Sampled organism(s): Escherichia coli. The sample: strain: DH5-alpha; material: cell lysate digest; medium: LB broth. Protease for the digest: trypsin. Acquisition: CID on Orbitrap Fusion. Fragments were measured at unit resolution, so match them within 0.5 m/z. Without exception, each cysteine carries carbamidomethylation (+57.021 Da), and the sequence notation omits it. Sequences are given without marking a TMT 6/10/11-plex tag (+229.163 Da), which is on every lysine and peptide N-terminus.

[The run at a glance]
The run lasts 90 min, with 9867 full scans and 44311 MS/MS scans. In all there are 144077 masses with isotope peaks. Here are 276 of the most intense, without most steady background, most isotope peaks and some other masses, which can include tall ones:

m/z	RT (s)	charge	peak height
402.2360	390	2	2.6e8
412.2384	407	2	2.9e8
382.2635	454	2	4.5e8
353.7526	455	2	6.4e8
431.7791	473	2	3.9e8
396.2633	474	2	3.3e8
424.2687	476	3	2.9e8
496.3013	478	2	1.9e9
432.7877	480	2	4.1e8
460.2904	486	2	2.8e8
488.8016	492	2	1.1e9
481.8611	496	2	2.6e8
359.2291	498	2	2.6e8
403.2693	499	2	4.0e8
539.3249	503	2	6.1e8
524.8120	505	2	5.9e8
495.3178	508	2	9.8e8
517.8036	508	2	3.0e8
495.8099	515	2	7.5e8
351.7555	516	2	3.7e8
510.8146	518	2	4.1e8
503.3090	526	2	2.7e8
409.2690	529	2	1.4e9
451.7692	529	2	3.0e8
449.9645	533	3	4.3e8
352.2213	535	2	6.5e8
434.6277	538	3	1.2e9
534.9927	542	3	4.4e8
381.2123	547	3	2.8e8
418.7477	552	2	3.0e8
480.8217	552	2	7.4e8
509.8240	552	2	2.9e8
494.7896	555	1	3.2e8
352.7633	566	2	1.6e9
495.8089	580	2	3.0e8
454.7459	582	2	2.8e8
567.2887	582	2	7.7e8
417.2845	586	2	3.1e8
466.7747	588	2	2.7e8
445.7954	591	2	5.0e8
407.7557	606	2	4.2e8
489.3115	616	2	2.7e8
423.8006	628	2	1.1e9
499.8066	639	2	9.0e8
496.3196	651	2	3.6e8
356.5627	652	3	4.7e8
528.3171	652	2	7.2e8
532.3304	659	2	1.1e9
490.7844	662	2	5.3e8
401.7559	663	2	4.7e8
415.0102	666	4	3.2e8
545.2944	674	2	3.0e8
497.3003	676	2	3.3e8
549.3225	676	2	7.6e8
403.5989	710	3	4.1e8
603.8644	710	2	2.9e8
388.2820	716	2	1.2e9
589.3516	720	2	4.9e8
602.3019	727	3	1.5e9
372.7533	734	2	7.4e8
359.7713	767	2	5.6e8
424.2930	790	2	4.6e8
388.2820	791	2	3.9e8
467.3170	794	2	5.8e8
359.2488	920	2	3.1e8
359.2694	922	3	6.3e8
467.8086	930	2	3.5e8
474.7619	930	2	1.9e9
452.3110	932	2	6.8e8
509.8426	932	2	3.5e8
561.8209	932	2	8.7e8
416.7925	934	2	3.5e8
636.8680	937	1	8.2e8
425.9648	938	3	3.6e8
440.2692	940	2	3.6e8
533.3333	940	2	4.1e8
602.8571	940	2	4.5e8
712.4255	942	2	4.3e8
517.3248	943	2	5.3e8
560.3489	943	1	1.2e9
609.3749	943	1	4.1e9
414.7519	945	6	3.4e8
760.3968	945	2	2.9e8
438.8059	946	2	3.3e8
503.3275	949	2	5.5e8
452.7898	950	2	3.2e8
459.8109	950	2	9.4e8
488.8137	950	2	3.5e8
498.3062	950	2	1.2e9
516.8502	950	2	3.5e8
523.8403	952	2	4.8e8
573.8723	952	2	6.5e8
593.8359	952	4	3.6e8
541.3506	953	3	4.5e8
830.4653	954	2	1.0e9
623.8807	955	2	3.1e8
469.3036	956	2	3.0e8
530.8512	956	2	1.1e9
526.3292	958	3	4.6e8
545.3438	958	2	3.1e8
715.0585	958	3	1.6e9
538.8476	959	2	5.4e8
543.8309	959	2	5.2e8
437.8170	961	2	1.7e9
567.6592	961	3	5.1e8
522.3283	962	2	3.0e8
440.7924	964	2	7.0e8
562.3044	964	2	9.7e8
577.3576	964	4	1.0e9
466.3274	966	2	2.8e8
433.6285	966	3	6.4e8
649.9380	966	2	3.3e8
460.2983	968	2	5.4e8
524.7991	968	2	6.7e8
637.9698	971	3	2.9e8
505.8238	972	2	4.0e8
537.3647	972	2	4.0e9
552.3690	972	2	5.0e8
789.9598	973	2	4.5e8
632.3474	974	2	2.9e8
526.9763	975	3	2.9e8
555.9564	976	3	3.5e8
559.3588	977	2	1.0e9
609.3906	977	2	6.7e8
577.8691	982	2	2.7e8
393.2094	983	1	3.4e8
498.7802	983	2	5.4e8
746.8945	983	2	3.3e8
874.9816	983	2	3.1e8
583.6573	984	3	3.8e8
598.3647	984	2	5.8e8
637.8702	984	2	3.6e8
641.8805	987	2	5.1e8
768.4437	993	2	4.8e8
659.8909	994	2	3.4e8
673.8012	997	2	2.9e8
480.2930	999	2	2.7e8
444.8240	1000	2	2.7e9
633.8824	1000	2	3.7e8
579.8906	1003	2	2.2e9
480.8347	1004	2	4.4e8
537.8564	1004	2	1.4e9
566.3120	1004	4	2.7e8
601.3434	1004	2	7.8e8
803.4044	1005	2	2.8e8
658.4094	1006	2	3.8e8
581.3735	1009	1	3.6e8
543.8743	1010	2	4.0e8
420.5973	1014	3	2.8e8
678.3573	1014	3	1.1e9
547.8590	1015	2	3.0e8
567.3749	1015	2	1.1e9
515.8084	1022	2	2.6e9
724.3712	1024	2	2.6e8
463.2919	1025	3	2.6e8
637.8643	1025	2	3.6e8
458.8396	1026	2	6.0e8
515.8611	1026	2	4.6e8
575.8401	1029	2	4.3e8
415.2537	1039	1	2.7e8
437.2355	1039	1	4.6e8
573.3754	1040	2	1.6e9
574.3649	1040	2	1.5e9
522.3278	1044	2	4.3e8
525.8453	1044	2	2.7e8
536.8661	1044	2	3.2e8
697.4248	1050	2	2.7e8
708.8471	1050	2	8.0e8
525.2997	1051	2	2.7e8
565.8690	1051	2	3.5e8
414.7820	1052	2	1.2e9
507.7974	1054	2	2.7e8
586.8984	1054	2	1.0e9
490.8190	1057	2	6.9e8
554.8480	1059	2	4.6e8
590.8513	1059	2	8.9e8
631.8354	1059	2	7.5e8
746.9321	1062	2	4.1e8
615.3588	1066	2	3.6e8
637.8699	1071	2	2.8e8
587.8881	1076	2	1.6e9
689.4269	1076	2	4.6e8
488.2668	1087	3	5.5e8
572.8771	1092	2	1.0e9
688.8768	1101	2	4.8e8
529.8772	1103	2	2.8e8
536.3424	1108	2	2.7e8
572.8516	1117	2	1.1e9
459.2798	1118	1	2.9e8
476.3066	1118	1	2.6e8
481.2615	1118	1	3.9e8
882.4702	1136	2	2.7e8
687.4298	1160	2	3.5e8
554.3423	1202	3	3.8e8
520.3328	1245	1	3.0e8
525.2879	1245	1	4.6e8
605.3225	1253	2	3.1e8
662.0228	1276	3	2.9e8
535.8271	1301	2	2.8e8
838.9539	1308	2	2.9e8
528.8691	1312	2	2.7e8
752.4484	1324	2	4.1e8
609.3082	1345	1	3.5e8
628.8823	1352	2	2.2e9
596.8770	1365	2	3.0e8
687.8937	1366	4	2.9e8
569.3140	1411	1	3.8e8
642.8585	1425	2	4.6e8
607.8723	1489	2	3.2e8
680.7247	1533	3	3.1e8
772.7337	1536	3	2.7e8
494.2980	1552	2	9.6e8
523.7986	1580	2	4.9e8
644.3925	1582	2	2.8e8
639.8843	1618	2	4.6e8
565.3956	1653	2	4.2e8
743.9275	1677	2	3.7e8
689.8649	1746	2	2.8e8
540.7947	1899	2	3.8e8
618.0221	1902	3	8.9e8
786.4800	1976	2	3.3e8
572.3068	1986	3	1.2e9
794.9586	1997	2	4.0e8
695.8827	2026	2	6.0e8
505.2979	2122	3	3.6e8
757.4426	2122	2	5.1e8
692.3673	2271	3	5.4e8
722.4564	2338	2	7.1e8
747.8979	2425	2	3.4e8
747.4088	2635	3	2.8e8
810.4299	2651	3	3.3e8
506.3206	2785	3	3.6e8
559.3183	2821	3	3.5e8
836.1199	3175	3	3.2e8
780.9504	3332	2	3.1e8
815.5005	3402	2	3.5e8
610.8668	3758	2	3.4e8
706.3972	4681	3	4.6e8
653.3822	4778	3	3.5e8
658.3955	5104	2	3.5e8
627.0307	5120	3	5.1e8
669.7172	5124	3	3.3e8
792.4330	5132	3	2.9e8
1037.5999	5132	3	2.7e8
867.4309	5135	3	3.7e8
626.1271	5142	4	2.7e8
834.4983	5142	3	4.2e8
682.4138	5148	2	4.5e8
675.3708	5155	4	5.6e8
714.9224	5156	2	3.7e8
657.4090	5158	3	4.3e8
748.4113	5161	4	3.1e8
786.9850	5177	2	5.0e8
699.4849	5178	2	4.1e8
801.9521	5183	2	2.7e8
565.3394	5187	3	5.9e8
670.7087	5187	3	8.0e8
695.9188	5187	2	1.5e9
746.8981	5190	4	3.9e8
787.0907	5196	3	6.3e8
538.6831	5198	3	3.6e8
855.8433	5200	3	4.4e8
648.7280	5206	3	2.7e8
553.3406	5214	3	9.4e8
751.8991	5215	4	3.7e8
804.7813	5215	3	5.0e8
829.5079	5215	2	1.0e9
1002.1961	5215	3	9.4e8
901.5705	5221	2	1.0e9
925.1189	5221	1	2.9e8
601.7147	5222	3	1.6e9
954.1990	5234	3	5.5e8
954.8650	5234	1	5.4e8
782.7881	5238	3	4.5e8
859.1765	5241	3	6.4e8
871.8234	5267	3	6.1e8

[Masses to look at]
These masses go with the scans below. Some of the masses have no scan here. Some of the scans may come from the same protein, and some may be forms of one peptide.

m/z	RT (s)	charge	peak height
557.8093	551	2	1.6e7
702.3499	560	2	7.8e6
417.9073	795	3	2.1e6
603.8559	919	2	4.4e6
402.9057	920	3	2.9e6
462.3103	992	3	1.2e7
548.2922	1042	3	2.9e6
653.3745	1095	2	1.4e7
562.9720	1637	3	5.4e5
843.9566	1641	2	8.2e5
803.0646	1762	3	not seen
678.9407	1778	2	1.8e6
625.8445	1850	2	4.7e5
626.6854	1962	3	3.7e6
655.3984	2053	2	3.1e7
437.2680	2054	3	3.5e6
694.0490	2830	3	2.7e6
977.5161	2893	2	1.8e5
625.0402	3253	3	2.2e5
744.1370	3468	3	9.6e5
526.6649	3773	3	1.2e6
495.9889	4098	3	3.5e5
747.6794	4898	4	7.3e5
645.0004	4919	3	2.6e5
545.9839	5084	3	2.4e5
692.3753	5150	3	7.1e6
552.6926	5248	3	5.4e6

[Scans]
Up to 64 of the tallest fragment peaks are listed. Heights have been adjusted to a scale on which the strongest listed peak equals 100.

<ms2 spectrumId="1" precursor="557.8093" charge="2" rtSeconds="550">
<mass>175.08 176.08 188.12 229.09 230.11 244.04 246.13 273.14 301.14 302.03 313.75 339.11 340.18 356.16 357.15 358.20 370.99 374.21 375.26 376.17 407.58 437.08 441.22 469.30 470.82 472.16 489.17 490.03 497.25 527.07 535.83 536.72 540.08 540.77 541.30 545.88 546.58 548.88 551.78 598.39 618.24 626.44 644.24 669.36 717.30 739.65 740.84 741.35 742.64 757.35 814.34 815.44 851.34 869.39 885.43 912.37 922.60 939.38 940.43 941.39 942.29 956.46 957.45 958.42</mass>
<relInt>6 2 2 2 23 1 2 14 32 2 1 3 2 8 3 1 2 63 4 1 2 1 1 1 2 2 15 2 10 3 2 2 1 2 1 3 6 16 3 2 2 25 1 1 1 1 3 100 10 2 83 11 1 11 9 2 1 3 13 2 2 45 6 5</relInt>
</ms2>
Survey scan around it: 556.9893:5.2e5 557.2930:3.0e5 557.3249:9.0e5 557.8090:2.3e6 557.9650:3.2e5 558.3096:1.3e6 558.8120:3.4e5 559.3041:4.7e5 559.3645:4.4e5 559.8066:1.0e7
Peptide candidates:
1. APVEDQAR - 0.99
Protein: NADH-quinone oxidoreductase subunit G (nuoG, Q8XCX2)
Annotated peaks: 175.08: y1 | 229.09: y2-NH3 | 246.13: y2 | 273.14: a1 | 301.14: b1 | 356.16: y3-H2O | 374.21: y3 | 375.26: y3 M+1 | 489.17: y4 | 490.03: y4 M+1 | 497.25: b3 | 548.88: p-H2O^2+ | 618.24: y5 | 626.44: b4 | 741.35: b5 | 814.34: y7 | 815.44: y7 M+1 | 869.39: b6 | 940.43: b7 | 941.39: b7 M+1

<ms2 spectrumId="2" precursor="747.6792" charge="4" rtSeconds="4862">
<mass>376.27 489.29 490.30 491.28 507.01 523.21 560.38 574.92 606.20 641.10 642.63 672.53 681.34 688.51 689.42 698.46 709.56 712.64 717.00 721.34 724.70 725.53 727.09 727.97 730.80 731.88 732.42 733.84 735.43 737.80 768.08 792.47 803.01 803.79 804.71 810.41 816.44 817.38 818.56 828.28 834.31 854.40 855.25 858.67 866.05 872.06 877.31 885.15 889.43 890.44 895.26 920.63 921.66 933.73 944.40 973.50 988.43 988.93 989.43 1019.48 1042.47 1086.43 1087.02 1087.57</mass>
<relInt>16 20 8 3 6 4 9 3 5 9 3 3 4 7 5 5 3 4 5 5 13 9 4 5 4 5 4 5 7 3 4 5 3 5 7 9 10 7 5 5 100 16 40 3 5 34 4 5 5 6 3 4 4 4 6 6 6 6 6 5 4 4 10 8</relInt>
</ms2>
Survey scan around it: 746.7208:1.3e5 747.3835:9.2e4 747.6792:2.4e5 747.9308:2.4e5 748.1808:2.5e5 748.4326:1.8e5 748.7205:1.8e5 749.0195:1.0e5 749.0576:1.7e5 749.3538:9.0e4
Peptide candidates:
1. FSGGNLETLSDKPGNPVQQALK - 0.99
Protein: Protease 3 (ptrA, Q8X6M8)
Annotated peaks: 376.27: y1 | 489.29: y2 | 490.30: y2 M+1 | 560.38: y3 | 641.10: y10^2+ | 688.51: y4 | 816.44: y5 | 854.40: b12^2+ | 920.63: y13^2+ | 1087.02: b17^2+

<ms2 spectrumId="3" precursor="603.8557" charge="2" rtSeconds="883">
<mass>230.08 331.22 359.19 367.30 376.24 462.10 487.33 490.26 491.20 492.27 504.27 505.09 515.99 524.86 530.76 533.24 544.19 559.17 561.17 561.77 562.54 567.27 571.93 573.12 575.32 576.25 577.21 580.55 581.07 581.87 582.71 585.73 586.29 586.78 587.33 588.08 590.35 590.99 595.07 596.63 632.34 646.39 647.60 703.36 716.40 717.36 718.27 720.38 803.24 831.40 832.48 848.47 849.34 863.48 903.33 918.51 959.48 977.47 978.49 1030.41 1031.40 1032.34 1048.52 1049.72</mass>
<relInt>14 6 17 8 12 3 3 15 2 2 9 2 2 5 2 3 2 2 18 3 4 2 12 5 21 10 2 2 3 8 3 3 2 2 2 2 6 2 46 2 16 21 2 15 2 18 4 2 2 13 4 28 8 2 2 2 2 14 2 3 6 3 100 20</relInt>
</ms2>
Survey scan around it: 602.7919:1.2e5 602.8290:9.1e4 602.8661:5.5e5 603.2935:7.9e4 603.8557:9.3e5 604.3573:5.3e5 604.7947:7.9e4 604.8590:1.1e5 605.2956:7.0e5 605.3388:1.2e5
Peptide candidates:
1. EMAAAQK - 0.99
Protein: NADH-quinone oxidoreductase subunit G (nuoG, Q8XCX2)
Annotated peaks: 331.22: a1 | 359.19: b1 | 376.24: y1 | 487.33: y2-NH3 | 490.26: b2 | 491.20: b2 M+1 | 504.27: y2 | 505.09: y2 M+1 | 533.24: a3 | 561.17: b3 | 575.32: y3 | 576.25: y3 M+1 | 595.07: p-H2O^2+ | 632.34: b4 | 646.39: y4 | 703.36: b5 | 717.36: y5 | 718.27: y5 M+1 | 831.40: b6 | 832.48: b6 M+1 | 848.47: y6 | 849.34: y6 M+1

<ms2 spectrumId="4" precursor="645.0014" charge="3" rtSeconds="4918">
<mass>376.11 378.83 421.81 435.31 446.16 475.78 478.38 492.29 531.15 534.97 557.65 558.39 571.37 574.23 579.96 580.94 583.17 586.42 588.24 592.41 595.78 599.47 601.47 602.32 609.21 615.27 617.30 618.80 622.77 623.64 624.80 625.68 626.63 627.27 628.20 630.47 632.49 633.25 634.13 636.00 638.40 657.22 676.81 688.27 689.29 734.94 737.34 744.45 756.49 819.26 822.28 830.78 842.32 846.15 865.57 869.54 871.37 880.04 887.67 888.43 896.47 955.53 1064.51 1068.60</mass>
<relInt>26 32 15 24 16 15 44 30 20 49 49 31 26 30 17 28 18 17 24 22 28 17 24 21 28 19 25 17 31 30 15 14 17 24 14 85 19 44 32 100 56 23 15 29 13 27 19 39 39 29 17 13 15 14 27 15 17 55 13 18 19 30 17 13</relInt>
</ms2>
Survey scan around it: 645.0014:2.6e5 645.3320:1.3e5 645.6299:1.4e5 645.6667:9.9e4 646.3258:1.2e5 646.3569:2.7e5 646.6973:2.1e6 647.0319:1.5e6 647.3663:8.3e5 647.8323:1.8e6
Peptide candidates:
1. GAGEIVLNMMNQDGVR - 0.99
Protein: Imidazole glycerol phosphate synthase subunit HisF (hisF, P60665)
Annotated peaks: 446.16: y4 | 475.78: y8^2+ | 492.29: b8^2+ | 557.65: b9^2+ | 574.23: y5 | 657.22: b5 | 688.27: y6 | 689.29: y6 M+1 | 744.45: b12^2+ | 756.49: b6 | 819.26: y7 | 869.54: b7 | 880.04: b15^2+ | 1064.51: y9

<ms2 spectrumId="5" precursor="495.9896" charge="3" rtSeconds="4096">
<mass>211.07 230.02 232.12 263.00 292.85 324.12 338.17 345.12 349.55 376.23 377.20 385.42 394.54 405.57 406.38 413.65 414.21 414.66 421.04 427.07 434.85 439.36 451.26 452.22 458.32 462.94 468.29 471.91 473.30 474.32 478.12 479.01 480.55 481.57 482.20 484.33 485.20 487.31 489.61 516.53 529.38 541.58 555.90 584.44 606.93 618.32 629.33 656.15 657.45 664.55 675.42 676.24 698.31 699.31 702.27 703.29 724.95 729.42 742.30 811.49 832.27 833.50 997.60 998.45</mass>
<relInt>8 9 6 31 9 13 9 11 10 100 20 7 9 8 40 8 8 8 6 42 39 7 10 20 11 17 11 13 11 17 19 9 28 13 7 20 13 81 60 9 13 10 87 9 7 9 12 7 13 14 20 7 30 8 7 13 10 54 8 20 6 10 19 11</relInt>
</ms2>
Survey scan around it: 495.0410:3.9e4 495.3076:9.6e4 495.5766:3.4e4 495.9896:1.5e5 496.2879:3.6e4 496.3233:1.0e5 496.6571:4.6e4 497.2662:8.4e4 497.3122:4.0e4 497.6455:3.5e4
Peptide candidates:
1. QIINIGELK - 0.99
Protein: Imidazole glycerol phosphate synthase subunit HisF (hisF, P60665)
Annotated peaks: 338.17: y4^2+ | 376.23: y1 | 377.20: y1 M+1 | 406.38: b5^2+ | 434.85: b6^2+ | 452.22: y6^2+ | 555.90: b8^2+ | 584.44: b3 | 618.32: y3 | 675.42: y4 | 676.24: y4 M+1 | 698.31: b4 | 699.31: b4 M+1 | 811.49: b5 | 997.60: b7 | 998.45: b7 M+1

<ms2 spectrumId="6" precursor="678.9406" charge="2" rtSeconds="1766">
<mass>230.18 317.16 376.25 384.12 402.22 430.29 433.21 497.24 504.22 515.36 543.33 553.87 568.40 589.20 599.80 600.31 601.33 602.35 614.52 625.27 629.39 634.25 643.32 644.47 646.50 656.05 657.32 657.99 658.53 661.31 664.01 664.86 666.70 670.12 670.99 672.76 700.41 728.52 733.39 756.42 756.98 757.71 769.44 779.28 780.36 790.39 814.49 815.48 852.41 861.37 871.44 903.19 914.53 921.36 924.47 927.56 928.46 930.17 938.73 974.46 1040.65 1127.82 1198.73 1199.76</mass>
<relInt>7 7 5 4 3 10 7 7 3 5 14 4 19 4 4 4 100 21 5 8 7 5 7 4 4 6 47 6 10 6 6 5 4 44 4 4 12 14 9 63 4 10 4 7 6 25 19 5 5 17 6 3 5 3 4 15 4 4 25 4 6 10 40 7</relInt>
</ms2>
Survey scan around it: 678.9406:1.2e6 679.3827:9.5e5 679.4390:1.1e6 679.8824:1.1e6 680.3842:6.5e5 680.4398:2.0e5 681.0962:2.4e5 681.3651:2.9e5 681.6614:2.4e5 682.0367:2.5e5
Peptide candidates:
1. SLLNVPAGK - 0.99
Protein: Inorganic pyrophosphatase (ppa, P0A7B0)
Annotated peaks: 317.16: b1 | 376.25: y1 | 402.22: a2 | 430.29: b2 | 433.21: y2 | 504.22: y3 | 515.36: a3 | 543.33: b3 | 601.33: y4 | 602.35: y4 M+1 | 629.39: a4 | 657.32: b4 | 670.12: p-H2O^2+ | 700.41: y5 | 728.52: a5 | 756.42: b5 | 814.49: y6 | 815.48: y6 M+1 | 924.47: b7 | 927.56: y7 | 928.46: y7 M+1 | 1040.65: y8

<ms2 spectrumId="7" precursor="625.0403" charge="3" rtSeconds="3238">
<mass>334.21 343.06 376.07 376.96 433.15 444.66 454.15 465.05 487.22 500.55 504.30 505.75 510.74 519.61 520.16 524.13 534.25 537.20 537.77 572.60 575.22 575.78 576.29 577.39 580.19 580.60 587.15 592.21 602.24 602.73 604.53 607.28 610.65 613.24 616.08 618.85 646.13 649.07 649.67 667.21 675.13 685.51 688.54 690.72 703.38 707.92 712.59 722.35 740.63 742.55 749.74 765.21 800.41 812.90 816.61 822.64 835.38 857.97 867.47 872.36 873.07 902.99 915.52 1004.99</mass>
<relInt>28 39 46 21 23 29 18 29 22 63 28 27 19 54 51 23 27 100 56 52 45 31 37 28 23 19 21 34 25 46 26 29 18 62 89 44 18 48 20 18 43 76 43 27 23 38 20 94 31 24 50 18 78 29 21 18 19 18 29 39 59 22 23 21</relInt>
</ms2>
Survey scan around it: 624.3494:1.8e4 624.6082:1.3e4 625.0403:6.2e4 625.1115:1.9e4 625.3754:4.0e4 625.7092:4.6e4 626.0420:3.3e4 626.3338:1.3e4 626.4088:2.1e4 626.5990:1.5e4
Peptide candidates:
1. LQITDTHLFAQK - 0.99
Protein: 3',5'-cyclic adenosine monophosphate phosphodiesterase CpdA (cpdA, P0AEW5)
Annotated peaks: 343.06: b1 | 376.07: y1 | 454.15: b2-NH3 | 487.22: y2-NH3 or y6^2+ | 504.30: y2 | 519.61: b7^2+ | 537.20: y7^2+ | 575.22: y3 | 649.67: b9^2+ | 685.51: b10^2+ or b4 | 722.35: y4 | 749.74: b11^2+ | 800.41: b5 | 835.38: y5

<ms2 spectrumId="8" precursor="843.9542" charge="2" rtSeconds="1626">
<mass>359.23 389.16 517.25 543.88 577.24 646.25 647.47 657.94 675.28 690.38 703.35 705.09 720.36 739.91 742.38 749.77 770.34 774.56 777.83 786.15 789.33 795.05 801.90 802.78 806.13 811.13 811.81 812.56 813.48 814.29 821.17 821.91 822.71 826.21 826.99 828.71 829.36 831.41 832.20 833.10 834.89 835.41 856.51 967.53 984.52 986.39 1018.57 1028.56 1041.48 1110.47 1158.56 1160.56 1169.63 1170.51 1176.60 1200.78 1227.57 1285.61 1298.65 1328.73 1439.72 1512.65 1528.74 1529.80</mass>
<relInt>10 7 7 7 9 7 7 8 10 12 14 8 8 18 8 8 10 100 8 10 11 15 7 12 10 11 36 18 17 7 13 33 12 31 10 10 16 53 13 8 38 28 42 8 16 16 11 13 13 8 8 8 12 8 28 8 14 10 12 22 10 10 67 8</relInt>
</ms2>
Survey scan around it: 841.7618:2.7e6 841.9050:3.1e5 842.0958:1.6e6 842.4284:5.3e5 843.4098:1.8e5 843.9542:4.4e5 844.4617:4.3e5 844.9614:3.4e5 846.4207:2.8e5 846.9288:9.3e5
Peptide candidates:
1. ETGWQPIQETIR - 0.99
Protein: Protease 3 (ptrA, Q8X6M8)
Annotated peaks: 359.23: b1 | 389.16: y3 | 517.25: b3 | 646.25: y5 | 675.28: a4 | 703.35: b4 | 742.38: y6-NH3 | 831.41: b5 | 834.89: p-H2O^2+ | 856.51: y7 | 967.53: y8-NH3 | 984.52: y8 | 1041.48: b7 | 1169.63: b8 | 1170.51: b8 M+1 | 1227.57: y10 | 1298.65: b9 | 1328.73: y11 | 1512.65: b11

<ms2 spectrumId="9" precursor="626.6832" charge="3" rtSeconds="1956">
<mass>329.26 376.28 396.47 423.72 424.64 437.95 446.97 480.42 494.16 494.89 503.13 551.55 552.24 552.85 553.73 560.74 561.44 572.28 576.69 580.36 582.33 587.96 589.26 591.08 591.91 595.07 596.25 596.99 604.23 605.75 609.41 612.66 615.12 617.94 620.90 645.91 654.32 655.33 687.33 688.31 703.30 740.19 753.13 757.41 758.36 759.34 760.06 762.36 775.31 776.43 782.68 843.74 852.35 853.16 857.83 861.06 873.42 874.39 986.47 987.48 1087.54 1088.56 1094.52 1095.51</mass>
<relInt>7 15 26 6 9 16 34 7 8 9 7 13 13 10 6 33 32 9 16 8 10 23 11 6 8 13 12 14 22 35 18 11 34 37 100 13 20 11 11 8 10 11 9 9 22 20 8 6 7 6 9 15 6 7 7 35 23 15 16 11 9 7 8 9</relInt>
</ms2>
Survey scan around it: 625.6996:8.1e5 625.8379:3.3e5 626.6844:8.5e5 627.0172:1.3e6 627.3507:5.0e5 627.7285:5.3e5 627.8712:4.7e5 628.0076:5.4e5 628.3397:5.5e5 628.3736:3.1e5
Peptide candidates:
1. VPVEHTLDAVNIADR - 0.99
Protein: Protease 3 (ptrA, Q8X6M8)
Annotated peaks: 329.26: b1 | 396.47: b5^2+ | 446.97: b6^2+ | 494.16: y9^2+ or b7-H2O^2+ | 503.13: b7^2+ | 560.74: b8^2+ | 612.66: y11^2+ | 620.90: p-H2O^3+ | 645.91: b10^2+ | 654.32: b4 | 687.33: y6 | 703.30: b11^2+ | 758.36: y7 | 775.31: y14^2+ | 852.35: b14^2+ | 873.42: y8 | 874.39: y8 M+1 | 986.47: y9 | 987.48: y9 M+1 | 1087.54: y10 | 1088.56: y10 M+1

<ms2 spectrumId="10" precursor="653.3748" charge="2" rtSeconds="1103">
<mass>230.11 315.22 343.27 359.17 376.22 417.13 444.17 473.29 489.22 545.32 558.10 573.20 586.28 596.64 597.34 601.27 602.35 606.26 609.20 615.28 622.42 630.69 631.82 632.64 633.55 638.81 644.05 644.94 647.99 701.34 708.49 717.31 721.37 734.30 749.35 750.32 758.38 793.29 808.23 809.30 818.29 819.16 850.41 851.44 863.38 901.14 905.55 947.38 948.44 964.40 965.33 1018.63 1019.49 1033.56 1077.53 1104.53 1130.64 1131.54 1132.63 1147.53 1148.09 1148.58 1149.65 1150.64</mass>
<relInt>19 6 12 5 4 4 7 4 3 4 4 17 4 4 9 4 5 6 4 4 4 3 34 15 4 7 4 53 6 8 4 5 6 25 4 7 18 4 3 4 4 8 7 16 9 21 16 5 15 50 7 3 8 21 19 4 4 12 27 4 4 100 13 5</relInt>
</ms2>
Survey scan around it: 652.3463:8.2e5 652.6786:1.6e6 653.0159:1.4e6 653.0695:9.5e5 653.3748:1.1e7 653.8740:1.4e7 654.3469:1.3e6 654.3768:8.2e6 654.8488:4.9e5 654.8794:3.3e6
Peptide candidates:
1. EGGIYTPALR - 0.90
Protein: NADH-quinone oxidoreductase subunit G (nuoG, Q8XCX2)
Annotated peaks: 473.29: b3 | 586.28: b4 | 721.37: a5 | 749.35: b5 | 850.41: b6 | 1018.63: b8 | 1131.54: b9

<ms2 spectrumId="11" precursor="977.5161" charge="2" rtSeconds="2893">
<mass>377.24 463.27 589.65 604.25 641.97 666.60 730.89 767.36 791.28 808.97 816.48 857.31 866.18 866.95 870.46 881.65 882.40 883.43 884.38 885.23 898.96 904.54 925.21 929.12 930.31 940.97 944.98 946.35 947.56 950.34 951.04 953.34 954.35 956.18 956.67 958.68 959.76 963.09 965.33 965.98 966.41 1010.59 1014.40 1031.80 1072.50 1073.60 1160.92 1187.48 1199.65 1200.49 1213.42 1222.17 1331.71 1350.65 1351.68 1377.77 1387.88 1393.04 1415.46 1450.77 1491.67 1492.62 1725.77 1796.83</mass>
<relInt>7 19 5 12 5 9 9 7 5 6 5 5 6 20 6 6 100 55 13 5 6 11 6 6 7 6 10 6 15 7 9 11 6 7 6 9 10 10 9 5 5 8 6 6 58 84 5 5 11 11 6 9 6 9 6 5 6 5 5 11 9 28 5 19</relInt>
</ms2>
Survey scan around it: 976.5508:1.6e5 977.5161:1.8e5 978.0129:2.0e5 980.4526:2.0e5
Peptide candidates:
1. FQVYDPAYYDSK - 0.99
Protein: NADH-quinone oxidoreductase subunit G (nuoG, Q8XCX2)
Annotated peaks: 377.24: b1 | 463.27: y2 | 604.25: b3 | 767.36: b4 | 882.40: b5 | 883.43: b5 M+1 | 904.54: y5 | 1072.50: y7 | 1187.48: y8 | 1350.65: y9 | 1351.68: y9 M+1 | 1491.67: b10

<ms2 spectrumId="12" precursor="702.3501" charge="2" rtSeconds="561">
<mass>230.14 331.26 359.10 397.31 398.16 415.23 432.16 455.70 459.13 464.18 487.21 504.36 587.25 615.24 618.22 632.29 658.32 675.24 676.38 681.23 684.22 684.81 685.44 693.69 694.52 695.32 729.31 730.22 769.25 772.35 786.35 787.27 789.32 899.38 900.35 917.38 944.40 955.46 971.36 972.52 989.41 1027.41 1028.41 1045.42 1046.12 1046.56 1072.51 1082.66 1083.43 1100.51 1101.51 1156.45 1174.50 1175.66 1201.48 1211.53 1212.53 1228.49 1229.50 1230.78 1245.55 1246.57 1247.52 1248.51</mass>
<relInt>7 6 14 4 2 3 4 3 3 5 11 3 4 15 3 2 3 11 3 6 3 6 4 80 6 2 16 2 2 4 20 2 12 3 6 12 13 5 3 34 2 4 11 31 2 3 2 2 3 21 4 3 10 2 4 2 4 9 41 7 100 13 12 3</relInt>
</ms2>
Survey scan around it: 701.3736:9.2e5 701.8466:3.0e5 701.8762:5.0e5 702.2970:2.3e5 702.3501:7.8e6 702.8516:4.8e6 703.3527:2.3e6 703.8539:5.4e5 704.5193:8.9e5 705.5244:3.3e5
Peptide candidates:
1. EQQNGWQER - 0.99
Protein: Cell division protein ZapB (zapB, P0AF38)
Annotated peaks: 331.26: a1 | 359.10: b1 | 415.23: y3-NH3 | 432.16: y3 | 487.21: b2 | 587.25: a3 | 615.24: b3 | 618.22: y4 | 658.32: y5-NH3 | 675.24: y5 | 676.38: y5 M+1 | 693.69: p-H2O^2+ | 729.31: b4 | 730.22: b4 M+1 | 769.25: b5-NH3 | 772.35: y6-NH3 | 786.35: b5 | 787.27: b5 M+1 | 789.32: y6 | 899.38: y7-H2O | 900.35: y7-NH3 | 917.38: y7 | 944.40: a6 | 955.46: b6-NH3 | 972.52: b6 | 1027.41: y8-H2O | 1028.41: y8-NH3 | 1045.42: y8 | 1072.51: a7 | 1083.43: b7-NH3 | 1100.51: b7 | 1101.51: b7 M+1 | 1201.48: a8 | 1211.53: b8-H2O | 1212.53: b8-NH3 | 1229.50: b8

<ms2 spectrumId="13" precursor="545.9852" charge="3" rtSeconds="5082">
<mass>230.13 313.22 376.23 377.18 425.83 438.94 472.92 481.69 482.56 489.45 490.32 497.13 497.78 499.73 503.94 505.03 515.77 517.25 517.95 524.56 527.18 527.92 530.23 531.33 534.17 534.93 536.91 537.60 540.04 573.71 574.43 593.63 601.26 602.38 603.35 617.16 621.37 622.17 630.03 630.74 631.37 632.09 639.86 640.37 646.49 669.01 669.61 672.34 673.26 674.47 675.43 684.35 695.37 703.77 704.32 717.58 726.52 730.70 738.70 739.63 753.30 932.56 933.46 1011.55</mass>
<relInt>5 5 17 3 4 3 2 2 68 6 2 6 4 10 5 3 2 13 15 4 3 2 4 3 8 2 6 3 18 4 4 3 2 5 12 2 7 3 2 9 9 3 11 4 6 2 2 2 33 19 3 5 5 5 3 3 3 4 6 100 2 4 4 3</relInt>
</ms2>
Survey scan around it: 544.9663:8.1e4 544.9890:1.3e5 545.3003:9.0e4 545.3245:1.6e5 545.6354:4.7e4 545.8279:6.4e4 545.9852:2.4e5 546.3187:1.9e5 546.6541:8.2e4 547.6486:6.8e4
Peptide candidates:
1. DVNDLPELLK plus a sodium ion in place of a proton (+21.982 Da), site not determined - 0.90
Protein: Inorganic pyrophosphatase (ppa, P0A7B0)
Annotated peaks: 376.23: y1 | 425.83: y5^2+ | 482.56: y6^2+ | 489.45: y2 | 490.32: y2 M+1 | 517.95: b7^2+ | 530.23: a3 | 602.38: y3 | 630.74: b9^2+ | 646.49: y9^2+ | 673.26: b4 | 753.30: y4

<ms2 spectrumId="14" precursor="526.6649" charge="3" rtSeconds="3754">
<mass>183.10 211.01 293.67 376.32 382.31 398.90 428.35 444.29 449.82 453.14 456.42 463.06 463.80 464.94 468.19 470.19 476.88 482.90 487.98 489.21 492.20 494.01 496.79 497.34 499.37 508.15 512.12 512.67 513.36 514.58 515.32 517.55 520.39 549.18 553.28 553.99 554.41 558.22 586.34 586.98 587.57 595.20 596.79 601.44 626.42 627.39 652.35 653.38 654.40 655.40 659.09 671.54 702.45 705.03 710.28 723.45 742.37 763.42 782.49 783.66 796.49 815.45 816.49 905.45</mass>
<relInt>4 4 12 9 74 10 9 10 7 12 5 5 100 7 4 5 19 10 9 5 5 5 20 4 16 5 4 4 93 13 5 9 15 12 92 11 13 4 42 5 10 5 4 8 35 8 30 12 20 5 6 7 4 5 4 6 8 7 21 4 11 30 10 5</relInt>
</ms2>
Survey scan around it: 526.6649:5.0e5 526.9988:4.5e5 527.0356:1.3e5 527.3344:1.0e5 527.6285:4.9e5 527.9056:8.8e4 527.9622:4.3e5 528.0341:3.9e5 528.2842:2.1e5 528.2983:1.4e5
Peptide candidates:
1. GIIIHYVPALPR - 0.99
Protein: Protease 3 (ptrA, Q8X6M8)
Annotated peaks: 382.31: b5^2+ or b2-H2O | 463.80: b6^2+ | 476.88: y8^2+ | 513.36: b3 or b7^2+ | 553.28: y5 | 626.42: b4 | 627.39: b4 M+1 | 652.35: y6 | 653.38: y6 M+1 | 654.40: b10^2+ | 702.45: b11^2+ | 763.42: b5 | 815.45: y7 | 816.49: y7 M+1

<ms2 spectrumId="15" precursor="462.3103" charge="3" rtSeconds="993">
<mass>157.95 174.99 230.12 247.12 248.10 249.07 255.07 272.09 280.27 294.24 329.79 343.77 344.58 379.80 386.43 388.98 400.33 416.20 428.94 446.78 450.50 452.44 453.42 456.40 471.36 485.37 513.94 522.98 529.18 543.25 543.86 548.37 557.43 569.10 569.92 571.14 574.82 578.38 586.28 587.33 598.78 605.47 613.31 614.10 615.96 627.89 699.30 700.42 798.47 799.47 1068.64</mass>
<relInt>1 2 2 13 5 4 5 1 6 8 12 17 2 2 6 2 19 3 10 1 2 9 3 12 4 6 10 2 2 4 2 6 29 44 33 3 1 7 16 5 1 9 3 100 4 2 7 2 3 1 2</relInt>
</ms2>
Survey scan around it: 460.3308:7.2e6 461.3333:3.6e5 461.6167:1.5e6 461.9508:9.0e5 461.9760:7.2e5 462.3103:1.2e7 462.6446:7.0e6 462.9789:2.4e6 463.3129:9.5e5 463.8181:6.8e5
Peptide candidates:
1. KVIGIGSPR - 0.99
Protein: NADH-quinone oxidoreductase subunit G (nuoG, Q8XCX2)
Annotated peaks: 174.99: y1 | 255.07: y2-NH3 | 272.09: y2 | 343.77: b2^2+ | 416.20: y4 | 428.94: b4^2+ | 456.40: p-H2O^3+ | 485.37: b5^2+ | 513.94: b6^2+ | 529.18: y5 | 548.37: b7-H2O^2+ | 557.43: b7^2+ | 586.28: y6 | 699.30: y7 | 700.42: y7 M+1 | 798.47: y8

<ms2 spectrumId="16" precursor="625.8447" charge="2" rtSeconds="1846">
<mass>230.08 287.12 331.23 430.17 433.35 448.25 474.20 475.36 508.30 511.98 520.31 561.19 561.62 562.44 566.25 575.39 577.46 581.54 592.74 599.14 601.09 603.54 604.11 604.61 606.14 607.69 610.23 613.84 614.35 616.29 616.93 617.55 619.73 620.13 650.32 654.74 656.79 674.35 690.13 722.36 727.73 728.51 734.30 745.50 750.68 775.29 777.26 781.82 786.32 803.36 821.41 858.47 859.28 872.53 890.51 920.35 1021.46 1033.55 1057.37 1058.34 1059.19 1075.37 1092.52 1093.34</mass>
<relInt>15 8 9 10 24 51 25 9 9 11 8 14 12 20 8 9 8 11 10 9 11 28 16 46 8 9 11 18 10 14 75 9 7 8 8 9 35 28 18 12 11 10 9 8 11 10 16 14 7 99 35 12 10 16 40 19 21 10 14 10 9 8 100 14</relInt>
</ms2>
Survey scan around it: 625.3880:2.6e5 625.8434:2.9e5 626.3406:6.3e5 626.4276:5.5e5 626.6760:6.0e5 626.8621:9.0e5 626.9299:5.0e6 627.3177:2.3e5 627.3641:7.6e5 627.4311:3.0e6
Peptide candidates:
1. TVMLESWR - 0.99
Protein: NADH-quinone oxidoreductase subunit G (nuoG, Q8XCX2)
Annotated peaks: 331.23: b1 | 430.17: b2 | 448.25: y3 | 561.19: b3 | 616.93: p-H2O^2+ | 674.35: b4 | 690.13: y5 | 786.32: b5-NH3 | 803.36: b5 | 821.41: y6 | 890.51: b6 | 920.35: y7

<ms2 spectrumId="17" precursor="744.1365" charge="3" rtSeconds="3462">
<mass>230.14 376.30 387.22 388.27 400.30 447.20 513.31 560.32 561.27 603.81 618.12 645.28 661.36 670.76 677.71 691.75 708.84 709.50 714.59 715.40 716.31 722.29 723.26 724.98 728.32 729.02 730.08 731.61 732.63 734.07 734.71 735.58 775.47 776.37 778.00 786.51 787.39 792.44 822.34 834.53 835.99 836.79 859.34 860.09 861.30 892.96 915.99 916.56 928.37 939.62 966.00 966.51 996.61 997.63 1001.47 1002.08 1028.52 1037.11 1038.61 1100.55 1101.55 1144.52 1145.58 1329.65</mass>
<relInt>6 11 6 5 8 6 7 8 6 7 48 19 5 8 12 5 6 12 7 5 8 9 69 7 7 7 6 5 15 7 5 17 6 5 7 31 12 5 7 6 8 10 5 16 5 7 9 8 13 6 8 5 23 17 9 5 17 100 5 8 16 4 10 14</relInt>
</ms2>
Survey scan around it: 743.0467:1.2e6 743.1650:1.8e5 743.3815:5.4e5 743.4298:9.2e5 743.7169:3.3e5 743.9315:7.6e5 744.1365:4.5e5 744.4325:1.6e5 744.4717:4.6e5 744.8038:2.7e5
Peptide candidates:
1. AVIYSNKPLPELAK - 0.99
Protein: Protease 3 (ptrA, Q8X6M8)
Annotated peaks: 376.30: y1 | 400.30: b2 | 447.20: y2 | 513.31: b3 | 560.32: y3 | 618.12: b7^2+ | 677.71: y8^2+ | 723.26: b9^2+ | 734.71: y9^2+ | 778.00: y10^2+ | 786.51: y5 | 787.39: y5 M+1 | 835.99: b11^2+ | 915.99: y12^2+ | 928.37: b13^2+ | 996.61: y7 | 997.63: y7 M+1

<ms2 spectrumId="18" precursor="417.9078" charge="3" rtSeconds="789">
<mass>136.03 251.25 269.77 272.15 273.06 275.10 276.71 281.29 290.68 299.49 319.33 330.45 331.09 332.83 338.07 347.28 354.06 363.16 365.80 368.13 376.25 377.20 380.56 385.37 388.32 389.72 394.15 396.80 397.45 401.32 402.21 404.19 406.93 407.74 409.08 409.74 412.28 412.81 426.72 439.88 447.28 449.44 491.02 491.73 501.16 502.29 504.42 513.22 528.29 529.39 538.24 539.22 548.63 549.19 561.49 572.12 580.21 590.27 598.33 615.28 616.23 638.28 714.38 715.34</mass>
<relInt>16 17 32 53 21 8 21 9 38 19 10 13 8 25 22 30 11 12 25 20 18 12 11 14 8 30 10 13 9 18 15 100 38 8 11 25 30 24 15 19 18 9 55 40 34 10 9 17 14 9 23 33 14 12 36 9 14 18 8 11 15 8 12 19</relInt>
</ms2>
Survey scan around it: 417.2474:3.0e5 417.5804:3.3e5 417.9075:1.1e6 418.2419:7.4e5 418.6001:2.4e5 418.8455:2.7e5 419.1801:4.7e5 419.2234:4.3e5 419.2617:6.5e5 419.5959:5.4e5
Peptide candidates:
1. ANISVHEPR - 0.55
Protein: NADH-quinone oxidoreductase subunit G (nuoG, Q8XCX2), if the peptide is right
Annotated peaks: 269.77: y4^2+ | 272.15: y2 | 319.33: y5^2+ | 401.32: y3 | 412.28: p-H2O^3+ | 491.02: b7^2+ | 528.29: b3 | 538.24: y4 | 539.22: b8^2+ | 615.28: b4 | 714.38: b5

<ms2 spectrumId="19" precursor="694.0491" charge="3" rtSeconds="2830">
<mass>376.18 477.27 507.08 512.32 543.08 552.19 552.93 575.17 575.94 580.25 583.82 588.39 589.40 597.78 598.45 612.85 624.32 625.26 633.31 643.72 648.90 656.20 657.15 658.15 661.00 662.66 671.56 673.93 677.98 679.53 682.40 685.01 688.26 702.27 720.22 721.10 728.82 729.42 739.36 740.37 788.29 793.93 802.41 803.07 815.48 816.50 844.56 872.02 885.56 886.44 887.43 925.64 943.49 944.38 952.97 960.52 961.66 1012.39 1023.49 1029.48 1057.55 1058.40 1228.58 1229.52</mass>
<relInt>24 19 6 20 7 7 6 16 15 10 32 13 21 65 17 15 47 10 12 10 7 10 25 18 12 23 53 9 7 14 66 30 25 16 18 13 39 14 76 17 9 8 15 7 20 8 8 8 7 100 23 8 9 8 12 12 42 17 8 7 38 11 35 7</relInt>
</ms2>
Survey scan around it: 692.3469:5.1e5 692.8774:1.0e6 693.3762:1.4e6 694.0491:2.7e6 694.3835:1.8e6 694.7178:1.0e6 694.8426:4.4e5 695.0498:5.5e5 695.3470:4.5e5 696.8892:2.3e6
Peptide candidates:
1. SGTLNIAGNHFDFTK - 0.99
Protein: Arginine transport ATP-binding protein ArtP (artP, P0AAF8)
Annotated peaks: 376.18: y1 | 477.27: y2 | 512.32: y6^2+ | 588.39: b4 | 597.78: y8^2+ or b10^2+ | 624.32: y3 | 625.26: y3 M+1 | 633.31: y9^2+ | 671.56: b11^2+ | 688.26: p-H2O^3+ | 702.27: b5 | 728.82: b12^2+ | 739.36: y4 | 740.37: y4 M+1 | 802.41: b13^2+ | 815.48: b6 | 816.50: b6 M+1 | 886.44: y5 | 887.43: y5 M+1 | 943.49: b8 | 1023.49: y6 | 1057.55: b9 | 1058.40: b9 M+1

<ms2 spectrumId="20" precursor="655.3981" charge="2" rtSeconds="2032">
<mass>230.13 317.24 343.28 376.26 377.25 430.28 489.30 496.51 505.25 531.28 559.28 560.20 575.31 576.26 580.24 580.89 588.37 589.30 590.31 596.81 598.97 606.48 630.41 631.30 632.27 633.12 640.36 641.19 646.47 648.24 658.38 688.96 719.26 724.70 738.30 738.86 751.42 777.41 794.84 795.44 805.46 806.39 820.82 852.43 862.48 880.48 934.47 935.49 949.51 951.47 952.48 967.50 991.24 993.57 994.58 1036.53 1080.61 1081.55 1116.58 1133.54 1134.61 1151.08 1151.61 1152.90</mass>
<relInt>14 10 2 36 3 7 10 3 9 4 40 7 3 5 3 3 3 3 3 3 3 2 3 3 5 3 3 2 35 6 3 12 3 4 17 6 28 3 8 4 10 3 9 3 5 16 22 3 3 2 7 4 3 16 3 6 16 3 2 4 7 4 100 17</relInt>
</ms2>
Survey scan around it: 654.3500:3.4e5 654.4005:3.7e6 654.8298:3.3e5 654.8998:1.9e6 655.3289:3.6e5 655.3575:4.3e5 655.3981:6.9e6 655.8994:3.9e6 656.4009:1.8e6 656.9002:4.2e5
Peptide candidates:
1. SLEVFEK - 0.98
Protein: Cell division protein ZapB (zapB, P0AF38)
Annotated peaks: 317.24: b1 | 376.26: y1 | 377.25: y1 M+1 | 430.28: b2 | 505.25: y2 | 531.28: a3 | 559.28: b3 | 560.20: b3 M+1 | 630.41: a4 | 640.36: b4-H2O | 646.47: p-H2O^2+ | 658.38: b4 | 751.42: y4 | 777.41: a5 | 805.46: b5 | 806.39: b5 M+1 | 862.48: y5-H2O | 880.48: y5 | 934.47: b6 | 935.49: b6 M+1 | 993.57: y6 | 994.58: y6 M+1

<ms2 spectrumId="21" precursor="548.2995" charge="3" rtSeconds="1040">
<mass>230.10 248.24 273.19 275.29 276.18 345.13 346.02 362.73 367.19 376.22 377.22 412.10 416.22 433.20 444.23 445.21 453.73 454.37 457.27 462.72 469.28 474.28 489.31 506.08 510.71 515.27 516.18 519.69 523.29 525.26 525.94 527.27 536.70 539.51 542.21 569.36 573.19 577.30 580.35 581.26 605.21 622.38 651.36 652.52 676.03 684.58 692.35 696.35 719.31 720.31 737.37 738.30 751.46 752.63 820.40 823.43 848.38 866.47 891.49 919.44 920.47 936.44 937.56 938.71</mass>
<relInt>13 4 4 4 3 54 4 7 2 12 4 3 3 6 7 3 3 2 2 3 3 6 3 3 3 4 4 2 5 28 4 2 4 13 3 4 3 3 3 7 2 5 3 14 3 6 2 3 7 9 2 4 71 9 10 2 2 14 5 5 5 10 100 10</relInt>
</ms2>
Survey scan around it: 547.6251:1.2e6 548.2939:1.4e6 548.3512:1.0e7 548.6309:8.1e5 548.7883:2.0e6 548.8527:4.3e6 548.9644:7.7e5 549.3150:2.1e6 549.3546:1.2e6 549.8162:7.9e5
Peptide candidates:
1. HPLFVTNVDDTR - 0.99
Protein: NADH-quinone oxidoreductase subunit G (nuoG, Q8XCX2)
Annotated peaks: 367.19: b1 | 506.08: y4 | 577.30: b3 | 605.21: y5 | 719.31: y6 | 820.40: y7 | 823.43: b5 | 919.44: y8

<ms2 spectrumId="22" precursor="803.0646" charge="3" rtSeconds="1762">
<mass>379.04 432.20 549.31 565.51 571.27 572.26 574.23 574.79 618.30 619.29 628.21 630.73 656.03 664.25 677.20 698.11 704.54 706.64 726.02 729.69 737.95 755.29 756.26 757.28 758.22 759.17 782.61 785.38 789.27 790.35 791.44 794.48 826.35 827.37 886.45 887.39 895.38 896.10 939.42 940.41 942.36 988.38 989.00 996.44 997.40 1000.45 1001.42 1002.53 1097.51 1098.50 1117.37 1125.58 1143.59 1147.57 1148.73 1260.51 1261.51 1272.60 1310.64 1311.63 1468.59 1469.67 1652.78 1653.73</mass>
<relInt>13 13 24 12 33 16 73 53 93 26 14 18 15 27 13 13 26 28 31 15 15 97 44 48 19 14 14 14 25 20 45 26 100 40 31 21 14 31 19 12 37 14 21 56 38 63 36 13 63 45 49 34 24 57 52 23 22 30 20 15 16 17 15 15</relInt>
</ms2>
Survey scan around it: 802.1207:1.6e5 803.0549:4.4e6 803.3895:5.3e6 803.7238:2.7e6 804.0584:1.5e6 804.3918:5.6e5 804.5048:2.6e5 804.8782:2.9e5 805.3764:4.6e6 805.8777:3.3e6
Peptide candidates:
1. ELVGEENFYTGIAHGEQER - 0.99
Protein: NADH-quinone oxidoreductase subunit G (nuoG, Q8XCX2)
Annotated peaks: 432.20: y3 | 549.31: y10^2+ | 571.27: b3 | 572.26: b3 M+1 | 618.30: y5 | 619.29: y5 M+1 | 628.21: b4 | 630.73: y11^2+ | 656.03: b9^2+ | 704.54: y12^2+ | 706.64: b10^2+ | 726.02: b11-H2O^2+ | 755.29: y6 | 756.26: y6 M+1 | 757.28: b5 | 758.22: b5 M+1 | 782.61: b12-H2O^2+ | 791.44: b12^2+ | 826.35: y7 | 827.37: y7 M+1 | 886.45: b6 | 887.39: b6 M+1 | 895.38: b14^2+ | 939.42: y8 | 940.41: y8 M+1 | 988.38: b16^2+ | 996.44: y9 | 997.40: y9 M+1 | 1000.45: b7 | 1001.42: b7 M+1 | 1097.51: y10 | 1098.50: y10 M+1 | 1117.37: b18^2+ | 1147.57: b8 | 1148.73: b8 M+1 | 1260.51: y11 | 1261.51: y11 M+1 | 1310.64: b9 | 1311.63: b9 M+1 | 1468.59: b11 | 1469.67: b11 M+1 | 1652.78: b13 | 1653.73: b13 M+1

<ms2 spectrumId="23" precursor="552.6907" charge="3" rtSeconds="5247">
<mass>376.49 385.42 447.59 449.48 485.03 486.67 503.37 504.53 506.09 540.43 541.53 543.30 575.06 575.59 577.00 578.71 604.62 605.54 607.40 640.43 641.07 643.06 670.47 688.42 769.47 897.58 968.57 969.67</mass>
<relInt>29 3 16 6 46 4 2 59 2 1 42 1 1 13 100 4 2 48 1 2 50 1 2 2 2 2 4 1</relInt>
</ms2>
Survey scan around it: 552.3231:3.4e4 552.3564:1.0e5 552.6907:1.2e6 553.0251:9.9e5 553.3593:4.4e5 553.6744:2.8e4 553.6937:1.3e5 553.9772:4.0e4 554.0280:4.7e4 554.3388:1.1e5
Peptide candidates:
1. IDVIVQALAGAK - 0.99
Protein: NADH-quinone oxidoreductase subunit G (nuoG, Q8XCX2)
Annotated peaks: 376.49: y1 | 385.42: b5^2+ | 447.59: y2 | 449.48: b6^2+ | 485.03: b7^2+ | 504.53: y3 | 541.53: b8^2+ | 575.59: y4 | 577.00: b9^2+ | 605.54: b10^2+ | 641.07: b11^2+ | 897.58: b6 | 968.57: b7 | 969.67: b7 M+1

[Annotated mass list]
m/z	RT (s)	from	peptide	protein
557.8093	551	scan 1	APVEDQAR	nuoG
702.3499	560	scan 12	EQQNGWQER	zapB
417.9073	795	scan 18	ANISVHEPR (uncertain)	nuoG, if the peptide is right
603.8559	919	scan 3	EMAAAQK	nuoG
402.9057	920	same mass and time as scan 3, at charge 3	EMAAAQK	nuoG
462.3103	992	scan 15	KVIGIGSPR	nuoG
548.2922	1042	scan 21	HPLFVTNVDDTR	nuoG
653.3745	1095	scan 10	EGGIYTPALR	nuoG
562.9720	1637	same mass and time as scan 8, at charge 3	ETGWQPIQETIR	ptrA
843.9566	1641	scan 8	ETGWQPIQETIR	ptrA
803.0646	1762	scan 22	ELVGEENFYTGIAHGEQER	nuoG
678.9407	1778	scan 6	SLLNVPAGK	ppa
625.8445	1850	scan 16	TVMLESWR	nuoG
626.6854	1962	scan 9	VPVEHTLDAVNIADR	ptrA
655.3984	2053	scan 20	SLEVFEK	zapB
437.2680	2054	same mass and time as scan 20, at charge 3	SLEVFEK	zapB
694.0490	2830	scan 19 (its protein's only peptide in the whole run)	SGTLNIAGNHFDFTK	artP (rests on one peptide)
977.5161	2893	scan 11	FQVYDPAYYDSK	nuoG
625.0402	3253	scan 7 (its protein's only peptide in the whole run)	LQITDTHLFAQK	cpdA (rests on one peptide)
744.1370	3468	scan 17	AVIYSNKPLPELAK	ptrA
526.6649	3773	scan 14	GIIIHYVPALPR	ptrA
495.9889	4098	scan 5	QIINIGELK	hisF
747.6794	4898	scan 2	FSGGNLETLSDKPGNPVQQALK	ptrA
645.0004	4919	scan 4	GAGEIVLNMMNQDGVR	hisF
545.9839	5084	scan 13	DVNDLPELLK and a sodium ion in place of a proton (+21.982 Da), position not fixed by the fragments	ppa
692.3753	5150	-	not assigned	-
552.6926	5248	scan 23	IDVIVQALAGAK	nuoG

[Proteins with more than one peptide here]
- Scans 1, 3, 10, 11, 15, 16, 21, 22 and 23: 9 peptides of NADH-quinone oxidoreductase subunit G (nuoG, Q8XCX2). These scans cover residues 311-319, 330-348, 358-367, 403-409, 427-438, 449-456, 483-494 and 631-650 of its 908 residues. Scan 18 may belong here too.
- Scans 2, 8, 9, 14 and 17: 5 peptides of Protease 3 (ptrA, Q8X6M8). These scans cover residues 24-35, 198-219, 233-246, 276-287 and 422-436 of its 962 residues.
- Scans 4 and 5: 2 peptides of Imidazole glycerol phosphate synthase subunit HisF (hisF, P60665). These scans cover residues 170-185 and 237-245 of its 258 residues.
- Scans 6 and 13: 2 peptides of Inorganic pyrophosphatase (ppa, P0A7B0). These scans cover residues 2-10 and 123-132 of its 176 residues.
- Scans 12 and 20: 2 peptides of Cell division protein ZapB (zapB, P0AF38). These scans cover residues 4-10 and 62-70 of its 81 residues.